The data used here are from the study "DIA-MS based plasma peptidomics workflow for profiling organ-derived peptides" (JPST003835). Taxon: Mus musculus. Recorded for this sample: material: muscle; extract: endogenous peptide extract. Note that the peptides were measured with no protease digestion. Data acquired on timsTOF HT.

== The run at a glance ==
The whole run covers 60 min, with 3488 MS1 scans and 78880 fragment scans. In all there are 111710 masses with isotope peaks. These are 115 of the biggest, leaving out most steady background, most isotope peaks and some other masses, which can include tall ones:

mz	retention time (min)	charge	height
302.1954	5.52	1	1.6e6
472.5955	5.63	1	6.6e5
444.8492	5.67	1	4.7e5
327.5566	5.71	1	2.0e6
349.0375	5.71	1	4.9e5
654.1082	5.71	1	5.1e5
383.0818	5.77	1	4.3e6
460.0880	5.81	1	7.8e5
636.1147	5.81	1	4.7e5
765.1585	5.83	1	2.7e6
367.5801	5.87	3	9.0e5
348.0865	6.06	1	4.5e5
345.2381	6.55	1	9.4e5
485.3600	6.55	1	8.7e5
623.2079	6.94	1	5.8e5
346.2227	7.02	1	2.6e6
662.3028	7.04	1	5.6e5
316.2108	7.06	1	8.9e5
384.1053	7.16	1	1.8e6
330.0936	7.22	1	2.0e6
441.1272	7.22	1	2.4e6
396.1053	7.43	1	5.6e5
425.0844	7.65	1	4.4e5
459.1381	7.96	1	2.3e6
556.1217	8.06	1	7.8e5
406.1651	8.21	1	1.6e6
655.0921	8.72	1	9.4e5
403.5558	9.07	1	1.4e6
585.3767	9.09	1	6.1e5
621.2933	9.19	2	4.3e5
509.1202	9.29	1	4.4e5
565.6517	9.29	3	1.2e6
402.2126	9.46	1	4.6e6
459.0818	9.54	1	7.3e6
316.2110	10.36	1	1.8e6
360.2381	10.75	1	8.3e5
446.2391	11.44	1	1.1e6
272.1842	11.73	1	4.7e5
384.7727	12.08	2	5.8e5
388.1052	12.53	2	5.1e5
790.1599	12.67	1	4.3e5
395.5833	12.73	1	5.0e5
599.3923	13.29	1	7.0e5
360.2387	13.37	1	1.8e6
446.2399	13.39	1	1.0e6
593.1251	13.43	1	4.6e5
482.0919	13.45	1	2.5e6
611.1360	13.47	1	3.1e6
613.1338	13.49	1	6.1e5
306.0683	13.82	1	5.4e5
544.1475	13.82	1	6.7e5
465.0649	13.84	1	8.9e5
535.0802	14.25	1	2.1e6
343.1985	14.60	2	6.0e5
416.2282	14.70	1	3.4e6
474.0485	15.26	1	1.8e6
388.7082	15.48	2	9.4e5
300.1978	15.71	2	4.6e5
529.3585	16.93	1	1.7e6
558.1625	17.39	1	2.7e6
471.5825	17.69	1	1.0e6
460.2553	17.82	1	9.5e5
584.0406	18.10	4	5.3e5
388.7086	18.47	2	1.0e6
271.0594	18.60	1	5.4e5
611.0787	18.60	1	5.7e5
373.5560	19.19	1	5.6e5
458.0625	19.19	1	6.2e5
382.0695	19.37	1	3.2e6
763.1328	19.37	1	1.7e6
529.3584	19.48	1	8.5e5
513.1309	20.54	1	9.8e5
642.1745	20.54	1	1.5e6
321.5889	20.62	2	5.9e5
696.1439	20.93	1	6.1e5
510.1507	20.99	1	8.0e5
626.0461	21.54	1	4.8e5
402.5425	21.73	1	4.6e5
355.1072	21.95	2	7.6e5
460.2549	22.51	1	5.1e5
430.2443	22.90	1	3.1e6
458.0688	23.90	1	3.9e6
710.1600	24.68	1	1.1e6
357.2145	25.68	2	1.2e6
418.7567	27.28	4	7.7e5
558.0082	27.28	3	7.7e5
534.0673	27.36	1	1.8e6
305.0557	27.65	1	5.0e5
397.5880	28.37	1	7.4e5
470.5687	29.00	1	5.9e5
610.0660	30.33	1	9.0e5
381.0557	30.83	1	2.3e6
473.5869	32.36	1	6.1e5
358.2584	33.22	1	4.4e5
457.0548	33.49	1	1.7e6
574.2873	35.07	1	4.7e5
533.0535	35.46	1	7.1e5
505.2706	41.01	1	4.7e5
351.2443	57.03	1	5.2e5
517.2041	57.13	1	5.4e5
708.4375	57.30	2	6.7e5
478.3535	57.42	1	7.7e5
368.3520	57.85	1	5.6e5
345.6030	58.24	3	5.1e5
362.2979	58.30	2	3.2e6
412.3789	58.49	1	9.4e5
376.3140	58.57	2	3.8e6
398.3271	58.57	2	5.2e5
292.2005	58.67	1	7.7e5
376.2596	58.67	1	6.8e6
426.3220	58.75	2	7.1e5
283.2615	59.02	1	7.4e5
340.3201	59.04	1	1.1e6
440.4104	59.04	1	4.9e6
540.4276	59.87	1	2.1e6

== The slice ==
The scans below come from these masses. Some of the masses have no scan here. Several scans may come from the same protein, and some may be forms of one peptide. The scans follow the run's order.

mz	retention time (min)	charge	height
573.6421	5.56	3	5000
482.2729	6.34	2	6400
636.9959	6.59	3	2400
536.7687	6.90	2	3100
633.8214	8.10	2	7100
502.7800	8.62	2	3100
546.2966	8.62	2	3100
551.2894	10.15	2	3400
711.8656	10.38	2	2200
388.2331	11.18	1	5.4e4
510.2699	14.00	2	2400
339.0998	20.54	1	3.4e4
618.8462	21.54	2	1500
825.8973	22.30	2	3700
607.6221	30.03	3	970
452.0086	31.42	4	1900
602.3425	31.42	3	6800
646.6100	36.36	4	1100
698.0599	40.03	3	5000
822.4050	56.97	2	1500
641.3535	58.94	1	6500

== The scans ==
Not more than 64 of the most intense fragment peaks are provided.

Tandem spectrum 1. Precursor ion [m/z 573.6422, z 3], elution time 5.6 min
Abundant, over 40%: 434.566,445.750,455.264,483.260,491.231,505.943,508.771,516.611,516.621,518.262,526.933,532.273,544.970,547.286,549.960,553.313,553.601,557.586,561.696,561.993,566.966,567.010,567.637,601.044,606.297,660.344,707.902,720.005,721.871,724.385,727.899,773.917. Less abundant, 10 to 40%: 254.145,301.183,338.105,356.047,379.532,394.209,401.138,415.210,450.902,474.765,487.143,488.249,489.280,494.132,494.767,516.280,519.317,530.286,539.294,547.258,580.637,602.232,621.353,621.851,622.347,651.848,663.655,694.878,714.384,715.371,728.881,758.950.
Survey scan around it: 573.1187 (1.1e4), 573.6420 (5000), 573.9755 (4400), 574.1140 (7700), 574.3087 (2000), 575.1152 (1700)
Putative peptide: ATVQSREGGKVTAKTEG
Estimated probability: 0.90
Assignments: 445.750 is y9++, 660.344 is y13++, 724.385 is y14++, 773.917 is y15++, 516.280 is y15+++, 549.960 is y16+++, 415.210 is b8++, 651.848 is y13-NH3++, 715.371 is y14-H2O++, 254.145 is b3-H2O+, 567.637 is precursor-H2O+++

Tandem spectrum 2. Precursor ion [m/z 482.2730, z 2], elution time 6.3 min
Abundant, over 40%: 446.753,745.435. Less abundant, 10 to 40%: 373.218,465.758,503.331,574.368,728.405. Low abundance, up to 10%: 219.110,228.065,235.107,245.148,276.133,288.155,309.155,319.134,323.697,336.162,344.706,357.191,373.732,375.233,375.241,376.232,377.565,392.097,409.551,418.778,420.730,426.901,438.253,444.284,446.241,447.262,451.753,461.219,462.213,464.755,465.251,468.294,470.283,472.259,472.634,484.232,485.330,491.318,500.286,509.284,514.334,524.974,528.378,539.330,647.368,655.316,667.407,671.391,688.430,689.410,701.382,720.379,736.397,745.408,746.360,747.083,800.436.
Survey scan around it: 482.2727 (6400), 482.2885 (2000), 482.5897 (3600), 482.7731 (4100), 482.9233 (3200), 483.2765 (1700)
Putative peptide: AFGNAKTVR
Estimated probability: 0.99
Assignments: 375.233 is y3+, 503.331 is y4+, 574.368 is y5+, 344.706 is y6++, 745.435 is y7+, 373.218 is y7++, 446.753 is y8++, 219.110 is b2+, 276.133 is b3+, 461.219 is b5+, 671.391 is y6-NH3+, 728.405 is y7-NH3+

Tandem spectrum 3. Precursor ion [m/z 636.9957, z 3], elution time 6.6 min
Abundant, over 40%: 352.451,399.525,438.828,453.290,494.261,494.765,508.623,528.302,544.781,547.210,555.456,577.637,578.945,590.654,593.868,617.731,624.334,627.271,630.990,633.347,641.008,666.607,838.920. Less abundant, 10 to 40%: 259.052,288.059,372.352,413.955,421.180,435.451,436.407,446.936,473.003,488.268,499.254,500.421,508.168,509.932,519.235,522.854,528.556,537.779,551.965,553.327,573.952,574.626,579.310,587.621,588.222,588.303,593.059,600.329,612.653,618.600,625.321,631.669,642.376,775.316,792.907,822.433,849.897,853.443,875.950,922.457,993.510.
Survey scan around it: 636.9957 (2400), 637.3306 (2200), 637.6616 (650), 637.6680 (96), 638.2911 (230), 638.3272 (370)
Putative peptide: TGDKKKEEATSGKMQGTL
Estimated probability: 0.90
Assignments: 922.457 is y9+, 993.510 is y10+, 875.950 is y16++, 494.261 is b9++, 544.781 is b10++, 588.303 is b11++, 838.920 is b16++, 630.990 is precursor-H2O+++

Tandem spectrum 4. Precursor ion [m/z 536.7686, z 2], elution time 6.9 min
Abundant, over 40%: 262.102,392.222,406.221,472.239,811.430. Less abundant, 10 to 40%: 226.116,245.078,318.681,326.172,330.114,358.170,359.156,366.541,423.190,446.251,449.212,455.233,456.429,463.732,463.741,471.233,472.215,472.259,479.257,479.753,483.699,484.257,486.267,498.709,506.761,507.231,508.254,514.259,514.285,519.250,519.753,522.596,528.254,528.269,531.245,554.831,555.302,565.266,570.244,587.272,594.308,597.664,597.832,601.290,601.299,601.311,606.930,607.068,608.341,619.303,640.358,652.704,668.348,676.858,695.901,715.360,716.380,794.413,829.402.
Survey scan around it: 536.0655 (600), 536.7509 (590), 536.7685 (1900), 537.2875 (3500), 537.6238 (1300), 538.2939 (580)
Putative peptide: DKNKDPLNE
Estimated probability: 0.99
Assignments: 262.102 is y2+, 472.239 is y4+, 587.272 is y5+, 715.360 is y6+, 829.402 is y7+, 479.257 is y8++, 358.170 is b3+, 486.267 is b4+, 601.290 is b5+, 811.430 is b7+, 406.221 is b7++, 245.078 is y2-NH3+, 570.244 is y5-NH3+, 226.116 is b2-H2O+, 794.413 is b7-NH3+, 528.254 is precursor-NH3++, 326.172 is int DPL

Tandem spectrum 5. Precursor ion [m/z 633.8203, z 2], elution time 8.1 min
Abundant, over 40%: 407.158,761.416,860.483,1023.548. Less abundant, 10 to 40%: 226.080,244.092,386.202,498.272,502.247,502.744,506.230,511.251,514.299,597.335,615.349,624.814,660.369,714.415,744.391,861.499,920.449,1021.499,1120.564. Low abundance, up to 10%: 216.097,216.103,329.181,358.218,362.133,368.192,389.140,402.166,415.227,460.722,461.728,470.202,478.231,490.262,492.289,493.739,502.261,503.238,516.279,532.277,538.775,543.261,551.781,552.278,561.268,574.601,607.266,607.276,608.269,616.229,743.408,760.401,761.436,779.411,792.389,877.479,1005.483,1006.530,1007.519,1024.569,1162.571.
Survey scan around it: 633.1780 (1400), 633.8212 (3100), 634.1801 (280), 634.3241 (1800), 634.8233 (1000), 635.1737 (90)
Putative peptide: NEYVTKGQTVQ
Estimated probability: 0.99
Assignments: 532.277 is y5+, 660.369 is y6+, 761.416 is y7+, 860.483 is y8+, 1023.548 is y9+, 244.092 is b2+, 407.158 is b3+, 506.230 is b4+, 607.276 is b5+, 368.192 is b6++, 792.389 is b7+, 920.449 is b8+, 460.722 is b8++, 1021.499 is b9+, 511.251 is b9++, 1120.564 is b10+, 329.181 is y3-H2O+, 743.408 is y7-H2O+, 744.391 is y7-NH3+, 1006.530 is y9-NH3+, 226.080 is b2-H2O+, 389.140 is b3-H2O+, 502.247 is b9-H2O++, 502.744 is b9-NH3++, 551.781 is b10-H2O++, 552.278 is b10-NH3++, 216.097 is a2+, 478.231 is a4+, 624.814 is precursor-H2O++, 386.202 is int GQTV, 415.227 is int TKGQ

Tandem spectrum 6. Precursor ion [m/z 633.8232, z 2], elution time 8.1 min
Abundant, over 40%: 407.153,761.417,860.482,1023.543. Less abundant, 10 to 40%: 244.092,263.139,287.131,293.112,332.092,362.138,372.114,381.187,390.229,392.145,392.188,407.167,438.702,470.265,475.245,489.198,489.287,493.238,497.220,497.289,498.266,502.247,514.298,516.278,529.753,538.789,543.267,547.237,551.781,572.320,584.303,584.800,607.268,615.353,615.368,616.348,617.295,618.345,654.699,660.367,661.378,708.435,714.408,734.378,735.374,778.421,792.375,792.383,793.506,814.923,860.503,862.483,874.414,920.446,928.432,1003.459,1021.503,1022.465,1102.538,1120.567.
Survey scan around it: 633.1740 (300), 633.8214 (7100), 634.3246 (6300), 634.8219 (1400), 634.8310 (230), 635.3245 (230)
Same precursor as scan 5 and at about the same time. The peaks in common include that scan's b7+, b8+, b9+, b10+, y6+, y7+, y8+ and y9+.
Putative peptide: NEYVTKGQTVQ
Estimated probability: 0.99
Assignments: 475.245 is y4+, 660.367 is y6+, 761.417 is y7+, 860.482 is y8+, 1023.543 is y9+, 244.092 is b2+, 407.153 is b3+, 607.268 is b5+, 735.374 is b6+, 792.383 is b7+, 920.446 is b8+, 1021.503 is b9+, 1120.567 is b10+, 489.198 is b4-NH3+, 502.247 is b9-H2O++, 1102.538 is b10-H2O+, 551.781 is b10-H2O++, 263.139 is int YV, 293.112 is int EY

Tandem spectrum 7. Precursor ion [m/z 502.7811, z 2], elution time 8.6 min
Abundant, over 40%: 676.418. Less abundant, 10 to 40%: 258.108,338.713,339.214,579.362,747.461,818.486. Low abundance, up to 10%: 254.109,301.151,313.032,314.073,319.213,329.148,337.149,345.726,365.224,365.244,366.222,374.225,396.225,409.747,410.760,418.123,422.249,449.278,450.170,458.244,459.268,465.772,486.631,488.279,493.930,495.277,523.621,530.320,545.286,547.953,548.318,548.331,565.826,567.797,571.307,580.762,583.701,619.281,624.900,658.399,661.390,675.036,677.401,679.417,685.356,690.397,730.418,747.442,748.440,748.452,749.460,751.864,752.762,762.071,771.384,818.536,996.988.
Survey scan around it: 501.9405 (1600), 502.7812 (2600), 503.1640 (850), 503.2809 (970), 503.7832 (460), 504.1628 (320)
Putative peptide: GEAAPYLRK
Estimated probability: 0.99
Assignments: 579.362 is y4+, 676.418 is y5+, 338.713 is y5++, 747.442 is y6+, 374.225 is y6++, 818.486 is y7+, 409.747 is y7++, 258.108 is b3+, 329.148 is b4+, 730.418 is y6-NH3+, 301.151 is a4+

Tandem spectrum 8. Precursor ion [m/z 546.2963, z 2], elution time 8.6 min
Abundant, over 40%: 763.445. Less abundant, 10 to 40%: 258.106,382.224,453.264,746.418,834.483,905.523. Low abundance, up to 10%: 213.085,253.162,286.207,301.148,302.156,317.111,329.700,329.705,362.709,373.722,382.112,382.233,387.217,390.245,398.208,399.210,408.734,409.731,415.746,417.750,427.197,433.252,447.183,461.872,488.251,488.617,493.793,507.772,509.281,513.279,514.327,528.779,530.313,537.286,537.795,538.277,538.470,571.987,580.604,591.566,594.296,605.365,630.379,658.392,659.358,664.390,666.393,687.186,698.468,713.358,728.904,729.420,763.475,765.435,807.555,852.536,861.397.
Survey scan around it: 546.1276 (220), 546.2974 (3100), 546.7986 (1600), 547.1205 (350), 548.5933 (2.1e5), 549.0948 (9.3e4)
Relative to scan 7, the neutral mass is about 87.03 Da heavier. Shared peaks include that scan's b3+. Shifted by that mass, divided by the ion's charge: that scan's y4+ to 666.393 (y5+ here), y5+ to 763.445 (y6+ here), y5++ to 382.224 (y6++ here), y6+ to 834.483 (y7+ here), y6++ to 417.750 (y7++ here).
Putative peptide: GEAAPYLRKS
Estimated probability: 0.99
Assignments: 390.245 is y3+, 666.393 is y5+, 763.445 is y6+, 382.224 is y6++, 834.483 is y7+, 417.750 is y7++, 905.523 is y8+, 453.264 is y8++, 258.106 is b3+, 746.418 is y6-NH3+, 408.734 is y7-H2O++, 509.281 is y9-NH3++, 537.286 is precursor-H2O++

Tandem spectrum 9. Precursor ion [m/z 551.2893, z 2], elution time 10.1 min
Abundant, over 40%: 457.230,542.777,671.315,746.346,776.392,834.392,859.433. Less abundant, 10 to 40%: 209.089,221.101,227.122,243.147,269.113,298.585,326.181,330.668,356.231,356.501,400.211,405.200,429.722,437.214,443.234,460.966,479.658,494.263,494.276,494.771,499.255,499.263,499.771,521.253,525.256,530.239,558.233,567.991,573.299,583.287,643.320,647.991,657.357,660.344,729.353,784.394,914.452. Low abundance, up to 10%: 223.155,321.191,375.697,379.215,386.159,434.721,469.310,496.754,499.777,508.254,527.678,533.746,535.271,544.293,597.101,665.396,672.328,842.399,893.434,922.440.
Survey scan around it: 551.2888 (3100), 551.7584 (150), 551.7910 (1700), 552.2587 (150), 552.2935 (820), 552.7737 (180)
Putative peptide: NKLYEQHLG
Estimated probability: 0.99
Assignments: 326.181 is y3+, 583.287 is y5+, 746.346 is y6+, 859.433 is y7+, 494.263 is y8++, 243.147 is b2+, 356.231 is b3+, 776.392 is b6+, 457.230 is b7++, 437.214 is y4-NH3+, 842.399 is y7-NH3+, 542.777 is precursor-NH3++, 508.254 is int EQHL, 558.233 is int YEQH

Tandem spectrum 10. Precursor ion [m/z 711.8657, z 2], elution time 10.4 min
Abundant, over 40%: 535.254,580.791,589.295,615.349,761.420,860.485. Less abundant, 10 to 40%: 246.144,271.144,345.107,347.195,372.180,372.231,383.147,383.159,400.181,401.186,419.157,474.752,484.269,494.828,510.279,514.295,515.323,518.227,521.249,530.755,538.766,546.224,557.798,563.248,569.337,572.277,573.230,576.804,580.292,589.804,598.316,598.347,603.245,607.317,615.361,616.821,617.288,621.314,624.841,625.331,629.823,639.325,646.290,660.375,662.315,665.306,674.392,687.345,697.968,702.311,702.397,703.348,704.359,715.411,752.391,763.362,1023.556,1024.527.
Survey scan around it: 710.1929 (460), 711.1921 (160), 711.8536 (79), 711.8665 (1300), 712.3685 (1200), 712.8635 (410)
Compared with scan 6, the neutral mass is about 156.08 Da heavier. Recurring here: scan 6's y6+, y7+, y8+ and y9+. Shifted by that mass: scan 6's b2+ to 400.181 (b4+ here), b3+ to 563.248 (b5+ here), b5+ to 763.362 (b7+ here).
Putative peptide: VGNEYVTKGQTVQ
Estimated probability: 0.99
Assignments: 246.144 is y2+, 347.195 is y3+, 660.375 is y6+, 761.420 is y7+, 860.485 is y8+, 1023.556 is y9+, 576.804 is y10++, 271.144 is b3+, 400.181 is b4+, 563.248 is b5+, 662.315 is b6+, 763.362 is b7+, 474.752 is b9++, 538.766 is b10++, 589.295 is b11++, 383.159 is b4-NH3+, 546.224 is b5-NH3+, 580.292 is b11-H2O++, 580.791 is b11-NH3++, 629.823 is b12-H2O++, 535.254 is a5+, 703.348 is precursor-NH3++

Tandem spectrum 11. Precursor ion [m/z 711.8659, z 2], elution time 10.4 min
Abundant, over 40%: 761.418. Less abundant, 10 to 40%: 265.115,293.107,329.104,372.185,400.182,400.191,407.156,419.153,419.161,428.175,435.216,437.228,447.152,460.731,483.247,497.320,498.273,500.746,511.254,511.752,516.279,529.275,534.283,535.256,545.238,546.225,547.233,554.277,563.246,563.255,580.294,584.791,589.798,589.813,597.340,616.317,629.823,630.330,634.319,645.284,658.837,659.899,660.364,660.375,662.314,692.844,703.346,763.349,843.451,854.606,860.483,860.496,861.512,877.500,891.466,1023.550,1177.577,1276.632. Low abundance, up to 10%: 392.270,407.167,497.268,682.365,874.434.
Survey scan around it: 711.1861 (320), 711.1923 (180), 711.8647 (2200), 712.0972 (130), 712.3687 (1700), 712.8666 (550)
The same precursor as scan 10 and at about the same time. The peaks in common include scan 10's b4+, b5+, b6+, b7+, y6+, y7+, y8+ and y9+.
Putative peptide: VGNEYVTKGQTVQ
Estimated probability: 0.99
Assignments: 660.364 is y6+, 761.418 is y7+, 860.483 is y8+, 1023.550 is y9+, 400.182 is b4+, 563.246 is b5+, 662.314 is b6+, 763.349 is b7+, 891.466 is b8+, 1177.577 is b11+, 1276.632 is b12+, 843.451 is y8-NH3+, 545.238 is b5-H2O+, 546.225 is b5-NH3+, 645.284 is b6-NH3+, 874.434 is b8-NH3+, 437.228 is b8-H2O++, 580.294 is b11-H2O++, 629.823 is b12-H2O++, 372.185 is a4+, 634.319 is a6+, 703.346 is precursor-NH3++, 407.156 is int NEY

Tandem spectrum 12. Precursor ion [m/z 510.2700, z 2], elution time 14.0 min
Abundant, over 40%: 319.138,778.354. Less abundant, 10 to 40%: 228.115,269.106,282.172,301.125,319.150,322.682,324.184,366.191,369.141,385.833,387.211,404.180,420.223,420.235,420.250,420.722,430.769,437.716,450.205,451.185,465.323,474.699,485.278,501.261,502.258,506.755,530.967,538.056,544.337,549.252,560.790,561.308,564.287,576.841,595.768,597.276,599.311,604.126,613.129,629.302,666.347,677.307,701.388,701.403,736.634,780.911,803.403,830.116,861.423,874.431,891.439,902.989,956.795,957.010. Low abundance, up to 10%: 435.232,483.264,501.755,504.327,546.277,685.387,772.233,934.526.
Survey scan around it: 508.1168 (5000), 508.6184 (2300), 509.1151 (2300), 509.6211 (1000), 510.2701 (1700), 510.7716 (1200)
Putative peptide: KLTGAVMHY
Estimated probability: 0.99
Assignments: 319.138 is y2+, 549.252 is y4+, 677.307 is y6+, 778.354 is y7+, 891.439 is y8+, 701.403 is b7+, 501.261 is precursor-H2O++, 501.755 is precursor-NH3++

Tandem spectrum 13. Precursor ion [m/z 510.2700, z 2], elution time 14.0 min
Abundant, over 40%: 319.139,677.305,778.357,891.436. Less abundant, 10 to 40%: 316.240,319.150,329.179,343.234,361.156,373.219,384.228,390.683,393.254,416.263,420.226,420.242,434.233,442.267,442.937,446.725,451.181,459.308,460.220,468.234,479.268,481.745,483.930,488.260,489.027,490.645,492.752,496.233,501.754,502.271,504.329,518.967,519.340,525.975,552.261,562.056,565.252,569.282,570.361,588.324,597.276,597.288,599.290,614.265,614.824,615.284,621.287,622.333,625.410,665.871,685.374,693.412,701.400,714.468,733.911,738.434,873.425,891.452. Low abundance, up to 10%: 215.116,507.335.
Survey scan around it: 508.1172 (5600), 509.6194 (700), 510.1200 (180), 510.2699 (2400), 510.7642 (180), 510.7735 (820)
Same precursor as scan 12 and at about the same time. Recurring here: scan 12's b7+, y2+, y6+, y7+ and y8+.
Putative peptide: KLTGAVMHY
Estimated probability: 0.99
Assignments: 319.139 is y2+, 677.305 is y6+, 778.357 is y7+, 891.436 is y8+, 343.234 is b3+, 570.361 is b6+, 701.400 is b7+, 873.425 is y8-H2O+, 501.754 is precursor-NH3++, 329.179 is int TGAV

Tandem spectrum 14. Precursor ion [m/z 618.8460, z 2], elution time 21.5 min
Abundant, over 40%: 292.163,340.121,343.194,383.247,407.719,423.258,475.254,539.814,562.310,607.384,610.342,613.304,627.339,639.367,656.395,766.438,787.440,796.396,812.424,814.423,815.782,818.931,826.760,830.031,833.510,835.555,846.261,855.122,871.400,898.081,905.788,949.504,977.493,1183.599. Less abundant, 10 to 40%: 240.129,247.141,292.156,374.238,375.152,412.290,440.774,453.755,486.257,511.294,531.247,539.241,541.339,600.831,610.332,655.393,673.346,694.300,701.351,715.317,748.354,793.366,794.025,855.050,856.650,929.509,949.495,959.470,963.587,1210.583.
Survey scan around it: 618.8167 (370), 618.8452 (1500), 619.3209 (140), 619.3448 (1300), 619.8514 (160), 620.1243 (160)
Putative peptide: SADEKVAIYKL
Estimated probability: 0.99
Assignments: 423.258 is y3+, 607.384 is y5+, 963.587 is y8+, 539.814 is y9++, 531.247 is b5+, 701.351 is b7+, 814.423 is b8+, 407.719 is b8++, 977.493 is b9+, 959.470 is b9-H2O+, 673.346 is a7+, 949.495 is a9+, 610.332 is precursor-NH3++

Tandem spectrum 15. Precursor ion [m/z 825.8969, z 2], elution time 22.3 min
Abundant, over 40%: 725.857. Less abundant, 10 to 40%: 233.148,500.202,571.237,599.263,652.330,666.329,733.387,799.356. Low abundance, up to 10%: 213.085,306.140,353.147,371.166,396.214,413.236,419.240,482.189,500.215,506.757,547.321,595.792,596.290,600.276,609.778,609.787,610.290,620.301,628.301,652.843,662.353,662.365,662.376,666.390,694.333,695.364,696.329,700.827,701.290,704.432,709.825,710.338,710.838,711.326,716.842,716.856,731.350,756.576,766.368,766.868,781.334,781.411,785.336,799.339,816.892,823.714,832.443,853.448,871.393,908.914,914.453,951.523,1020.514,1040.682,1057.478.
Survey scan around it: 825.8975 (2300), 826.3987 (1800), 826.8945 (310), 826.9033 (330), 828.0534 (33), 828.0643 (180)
Putative peptide: AEPDGTEVADKAAYLT
Estimated probability: 0.99
Assignments: 233.148 is y2+, 396.214 is y3+, 666.390 is y6+, 781.411 is y7+, 951.523 is y9+, 725.857 is y14++, 571.237 is b6+, 799.339 is b8+, 628.301 is b13++, 709.825 is b14++, 766.368 is b15++, 716.856 is y14-H2O++, 781.334 is b8-H2O+, 700.827 is b14-H2O++, 816.892 is precursor-H2O++, 500.202 is int PDGTE, 766.868 is b15++ M+1

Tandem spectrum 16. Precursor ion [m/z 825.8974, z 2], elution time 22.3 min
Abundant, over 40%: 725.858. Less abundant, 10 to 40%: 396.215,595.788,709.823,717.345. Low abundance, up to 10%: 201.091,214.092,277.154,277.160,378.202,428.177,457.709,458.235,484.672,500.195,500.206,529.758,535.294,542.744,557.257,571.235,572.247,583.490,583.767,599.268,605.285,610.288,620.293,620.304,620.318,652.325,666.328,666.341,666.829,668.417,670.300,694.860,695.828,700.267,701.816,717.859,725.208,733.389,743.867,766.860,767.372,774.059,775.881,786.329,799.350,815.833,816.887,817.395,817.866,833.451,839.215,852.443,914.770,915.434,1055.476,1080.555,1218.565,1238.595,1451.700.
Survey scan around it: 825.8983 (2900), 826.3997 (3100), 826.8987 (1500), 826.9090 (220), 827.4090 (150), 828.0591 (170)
Same precursor as scan 15 and at about the same time. The peaks in common include that scan's b6+, b8+, b14++, y3+ and y14++.
Putative peptide: AEPDGTEVADKAAYLT
Estimated probability: 0.90
Assignments: 396.215 is y3+, 852.443 is y8+, 1080.555 is y10+, 725.858 is y14++, 571.235 is b6+, 700.267 is b7+, 799.350 is b8+, 557.257 is b11++, 709.823 is b14++, 378.202 is y3-H2O+, 717.345 is y14-NH3++, 583.767 is b12-H2O++, 816.887 is precursor-H2O++, 817.395 is precursor-NH3++, 277.154 is int YL, 500.195 is int PDGTE, 599.268 is int PDGTEV

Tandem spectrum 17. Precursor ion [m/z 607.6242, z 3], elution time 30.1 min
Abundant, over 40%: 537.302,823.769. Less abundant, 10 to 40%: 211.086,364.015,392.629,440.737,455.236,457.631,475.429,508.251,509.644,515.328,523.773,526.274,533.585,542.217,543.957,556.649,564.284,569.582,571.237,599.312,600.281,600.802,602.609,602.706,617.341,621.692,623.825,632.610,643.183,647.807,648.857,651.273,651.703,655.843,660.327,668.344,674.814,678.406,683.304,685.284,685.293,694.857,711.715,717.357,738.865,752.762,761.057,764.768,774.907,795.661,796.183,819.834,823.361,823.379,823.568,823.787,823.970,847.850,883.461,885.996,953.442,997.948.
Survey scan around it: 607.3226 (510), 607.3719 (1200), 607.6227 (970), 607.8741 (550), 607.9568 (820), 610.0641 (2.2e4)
Putative peptide: TNEKLQQFFNHHMF
Estimated probability: 0.90
Assignments: 571.237 is y4+, 685.284 is y5+, 674.814 is y10++, 738.865 is y11++

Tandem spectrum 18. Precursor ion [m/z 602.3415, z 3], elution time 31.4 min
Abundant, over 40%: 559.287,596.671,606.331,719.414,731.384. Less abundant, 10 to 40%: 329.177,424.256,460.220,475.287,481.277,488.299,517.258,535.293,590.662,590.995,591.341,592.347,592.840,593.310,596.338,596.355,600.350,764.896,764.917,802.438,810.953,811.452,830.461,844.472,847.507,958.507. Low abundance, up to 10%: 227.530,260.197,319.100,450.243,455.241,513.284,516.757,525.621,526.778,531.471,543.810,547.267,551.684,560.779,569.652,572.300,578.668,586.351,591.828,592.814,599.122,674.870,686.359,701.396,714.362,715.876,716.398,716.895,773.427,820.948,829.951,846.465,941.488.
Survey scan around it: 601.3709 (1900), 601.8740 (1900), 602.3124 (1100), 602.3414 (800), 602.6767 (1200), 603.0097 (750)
Putative peptide: ALFRENLNKLMTNLK
Estimated probability: 0.99
Assignments: 260.197 is y2+, 475.287 is y4+, 606.331 is y5+, 719.414 is y6+, 847.507 is y7+, 424.256 is y7++, 481.277 is y8++, 810.953 is y13++, 578.668 is y14+++, 488.299 is b4+, 731.384 is b6+, 844.472 is b7+, 958.507 is b8+, 543.810 is b9++, 600.350 is b10++, 716.398 is b12++, 773.427 is b13++, 829.951 is b14++, 701.396 is y6-H2O+, 802.438 is y13-NH3++, 714.362 is b6-NH3+, 941.488 is b8-NH3+, 535.293 is b9-NH3++, 591.341 is b10-H2O++, 591.828 is b10-NH3++, 764.896 is b13-NH3++, 820.948 is b14-H2O++, 596.338 is precursor-H2O+++, 596.671 is precursor-NH3+++, 460.220 is int LMTN, 547.267 is int FREN, 716.895 is b12++ M+1, 811.452 is y13++ M+1

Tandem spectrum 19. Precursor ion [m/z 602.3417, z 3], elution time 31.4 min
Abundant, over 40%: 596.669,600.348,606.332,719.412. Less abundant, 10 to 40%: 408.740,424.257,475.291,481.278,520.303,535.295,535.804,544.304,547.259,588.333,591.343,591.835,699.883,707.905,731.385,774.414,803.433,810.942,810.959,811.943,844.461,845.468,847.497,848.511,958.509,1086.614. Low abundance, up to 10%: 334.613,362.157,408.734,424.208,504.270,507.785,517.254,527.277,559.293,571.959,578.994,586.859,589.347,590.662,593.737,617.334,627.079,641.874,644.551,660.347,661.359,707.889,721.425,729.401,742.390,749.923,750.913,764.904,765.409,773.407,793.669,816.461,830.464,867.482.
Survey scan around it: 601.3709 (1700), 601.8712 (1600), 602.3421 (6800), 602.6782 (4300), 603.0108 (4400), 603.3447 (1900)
Same precursor as scan 18 and at about the same time. The peaks in common include that scan's b10++, y4+, y5+, y6+, y7+, y7++, y8++ and y13++.
Putative peptide: ALFRENLNKLMTNLK
Estimated probability: 0.99
Assignments: 475.291 is y4+, 606.332 is y5+, 719.412 is y6+, 847.497 is y7+, 424.257 is y7++, 481.278 is y8++, 810.942 is y13++, 867.482 is y14++, 617.334 is b5+, 731.385 is b6+, 844.461 is b7+, 958.509 is b8+, 1086.614 is b9+, 600.348 is b10++, 773.407 is b13++, 830.464 is y7-NH3+, 535.295 is b9-NH3++, 591.343 is b10-H2O++, 591.835 is b10-NH3++, 707.889 is b12-NH3++, 764.904 is b13-NH3++, 589.347 is a5+, 596.669 is precursor-NH3+++, 547.259 is int FREN, 765.409 is b13-NH3++ M+1

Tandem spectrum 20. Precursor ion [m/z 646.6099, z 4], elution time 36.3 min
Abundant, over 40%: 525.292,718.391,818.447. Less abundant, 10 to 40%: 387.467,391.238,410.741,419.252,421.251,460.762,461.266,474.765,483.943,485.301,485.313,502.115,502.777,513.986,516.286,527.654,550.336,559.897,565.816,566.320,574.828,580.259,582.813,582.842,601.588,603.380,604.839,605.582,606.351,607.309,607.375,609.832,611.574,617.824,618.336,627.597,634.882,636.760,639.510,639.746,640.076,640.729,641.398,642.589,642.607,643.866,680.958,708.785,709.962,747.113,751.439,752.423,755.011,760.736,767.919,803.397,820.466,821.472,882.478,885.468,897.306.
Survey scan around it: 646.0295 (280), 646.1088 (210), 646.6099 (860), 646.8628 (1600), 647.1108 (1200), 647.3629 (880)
Putative peptide: GKKKGSSFQTVSALFRENLNKLM
Estimated probability: 0.90
Assignments: 391.238 is y3+, 582.813 is y9++, 718.391 is y12++, 767.919 is y13++, 818.447 is y14++, 882.478 is y15++, 820.466 is b8+, 410.741 is b8++, 474.765 is b9++, 525.292 is b10++, 574.828 is b11++, 618.336 is b12++, 516.286 is b10-H2O++, 565.816 is b11-H2O++, 566.320 is b11-NH3++, 609.832 is b12-NH3++

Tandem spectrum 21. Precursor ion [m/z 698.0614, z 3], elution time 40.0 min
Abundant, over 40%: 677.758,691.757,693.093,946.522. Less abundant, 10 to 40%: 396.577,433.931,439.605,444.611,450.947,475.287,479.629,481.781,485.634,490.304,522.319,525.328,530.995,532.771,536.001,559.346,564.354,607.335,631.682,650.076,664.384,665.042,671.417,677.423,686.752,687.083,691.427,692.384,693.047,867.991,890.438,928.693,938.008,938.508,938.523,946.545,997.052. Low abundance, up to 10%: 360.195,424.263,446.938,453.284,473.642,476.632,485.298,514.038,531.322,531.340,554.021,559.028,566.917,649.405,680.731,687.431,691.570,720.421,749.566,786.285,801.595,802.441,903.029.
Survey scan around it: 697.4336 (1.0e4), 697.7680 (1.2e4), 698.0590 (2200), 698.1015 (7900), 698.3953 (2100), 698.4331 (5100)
Putative peptide: TVSALFRENLNKLMTNLK
Estimated probability: 0.60
Assignments: 475.287 is y4+, 424.263 is y7++, 946.522 is y16++, 802.441 is y13-NH3++, 938.008 is y16-NH3++, 692.384 is precursor-NH3+++, 938.508 is y16-NH3++ M+1

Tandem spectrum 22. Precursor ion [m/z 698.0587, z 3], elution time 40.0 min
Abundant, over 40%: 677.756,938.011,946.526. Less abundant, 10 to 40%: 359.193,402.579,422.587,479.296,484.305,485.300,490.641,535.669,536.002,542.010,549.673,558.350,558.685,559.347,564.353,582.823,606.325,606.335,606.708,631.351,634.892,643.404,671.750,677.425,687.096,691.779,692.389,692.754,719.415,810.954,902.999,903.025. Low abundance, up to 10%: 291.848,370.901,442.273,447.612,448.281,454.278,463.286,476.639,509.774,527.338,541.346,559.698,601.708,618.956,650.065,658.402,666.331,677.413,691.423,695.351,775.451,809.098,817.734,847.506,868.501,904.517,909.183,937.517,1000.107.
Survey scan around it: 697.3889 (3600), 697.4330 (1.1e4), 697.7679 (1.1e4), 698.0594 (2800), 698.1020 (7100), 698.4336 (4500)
Compared with scan 19, this peptide measures about 287.15 Da heavier. The peaks in common include that scan's y5+, y6+, y7+ and y13++.
Putative peptide: TVSALFRENLNKLMTNLK
Estimated probability: 0.99
Assignments: 606.325 is y5+, 719.415 is y6+, 847.506 is y7+, 810.954 is y13++, 902.999 is y15++, 946.526 is y16++, 631.351 is y16+++, 359.193 is b4+, 775.451 is b7+, 509.774 is b9++, 937.517 is y16-H2O++, 938.011 is y16-NH3++, 692.389 is precursor-NH3+++

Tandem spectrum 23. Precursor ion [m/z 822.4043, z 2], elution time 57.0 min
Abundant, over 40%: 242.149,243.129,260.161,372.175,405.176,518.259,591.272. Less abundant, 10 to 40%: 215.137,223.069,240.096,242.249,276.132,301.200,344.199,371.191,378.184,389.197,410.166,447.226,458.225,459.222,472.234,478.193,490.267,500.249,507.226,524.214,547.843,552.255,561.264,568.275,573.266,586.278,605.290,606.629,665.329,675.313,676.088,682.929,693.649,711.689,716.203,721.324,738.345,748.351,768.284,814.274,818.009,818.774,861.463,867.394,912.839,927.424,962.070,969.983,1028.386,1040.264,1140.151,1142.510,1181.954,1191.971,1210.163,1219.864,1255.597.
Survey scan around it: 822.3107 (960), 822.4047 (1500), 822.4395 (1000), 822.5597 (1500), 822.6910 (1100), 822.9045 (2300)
Putative peptide: AGFEIFDFNTLEQL
Estimated probability: 0.99
Assignments: 260.161 is y2+, 389.197 is y3+, 276.132 is b3+, 405.176 is b4+, 518.259 is b5+, 665.329 is b6+, 927.424 is b8+, 1142.510 is b10+, 1255.597 is b11+, 242.149 is y2-H2O+, 371.191 is y3-H2O+, 372.175 is y3-NH3+, 500.249 is b5-H2O+, 490.267 is a5+, 447.226 is int GFEI, 458.225 is int NTLE, 478.193 is int DFNT, 524.214 is int FDFN

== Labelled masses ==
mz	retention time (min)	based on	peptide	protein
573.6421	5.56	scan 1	ATVQSREGGKVTAKTEG	Myh4 (or a close relative)
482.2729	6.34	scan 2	AFGNAKTVR	Myh4 (or a close relative)
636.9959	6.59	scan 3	TGDKKKEEATSGKMQGTL	Myh4 (or a close relative)
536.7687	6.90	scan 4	DKNKDPLNE	Myh4 (or a close relative)
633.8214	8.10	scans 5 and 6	NEYVTKGQTVQ	Myh4 (or a close relative)
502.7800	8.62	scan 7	GEAAPYLRK	Myh4 (or a close relative)
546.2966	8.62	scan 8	GEAAPYLRKS	Myh4 (or a close relative)
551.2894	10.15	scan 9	NKLYEQHLG	Myh4 (or a close relative)
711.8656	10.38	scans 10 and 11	VGNEYVTKGQTVQ	Myh4 (or a close relative)
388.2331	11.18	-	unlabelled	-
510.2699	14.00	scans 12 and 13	KLTGAVMHY	Myh4 (or a close relative)
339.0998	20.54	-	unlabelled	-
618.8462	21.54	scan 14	SADEKVAIYKL	Myh4
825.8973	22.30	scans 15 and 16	AEPDGTEVADKAAYLT	Myh4
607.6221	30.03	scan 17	TNEKLQQFFNHHMF	Myh4 (or a close relative)
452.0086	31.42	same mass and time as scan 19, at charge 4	ALFRENLNKLMTNLK	Myh4
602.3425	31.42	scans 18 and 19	ALFRENLNKLMTNLK	Myh4
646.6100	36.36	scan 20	GKKKGSSFQTVSALFRENLNKLM	Myh4
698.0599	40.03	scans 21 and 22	TVSALFRENLNKLMTNLK	Myh4
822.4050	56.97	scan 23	AGFEIFDFNTLEQL	Myh4
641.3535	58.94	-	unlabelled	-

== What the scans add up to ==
- Scans 1, 2, 3, 4, 5, 6, 7, 8, 9, 10, 11, 12, 13, 14, 15, 16, 17, 18, 19, 20, 22 and 23: 17 peptides of Myosin-4 (Myh4, Q5SX39). These scans cover residues 11-20, 50-66, 202-219, 232-240, 345-362, 376-391, 409-421, 466-479, 484-497, 553-561, 598-606 and 641-667 of its 1939 residues. 11 of the peptides could also come from a close relative. Scan 21 may belong here too.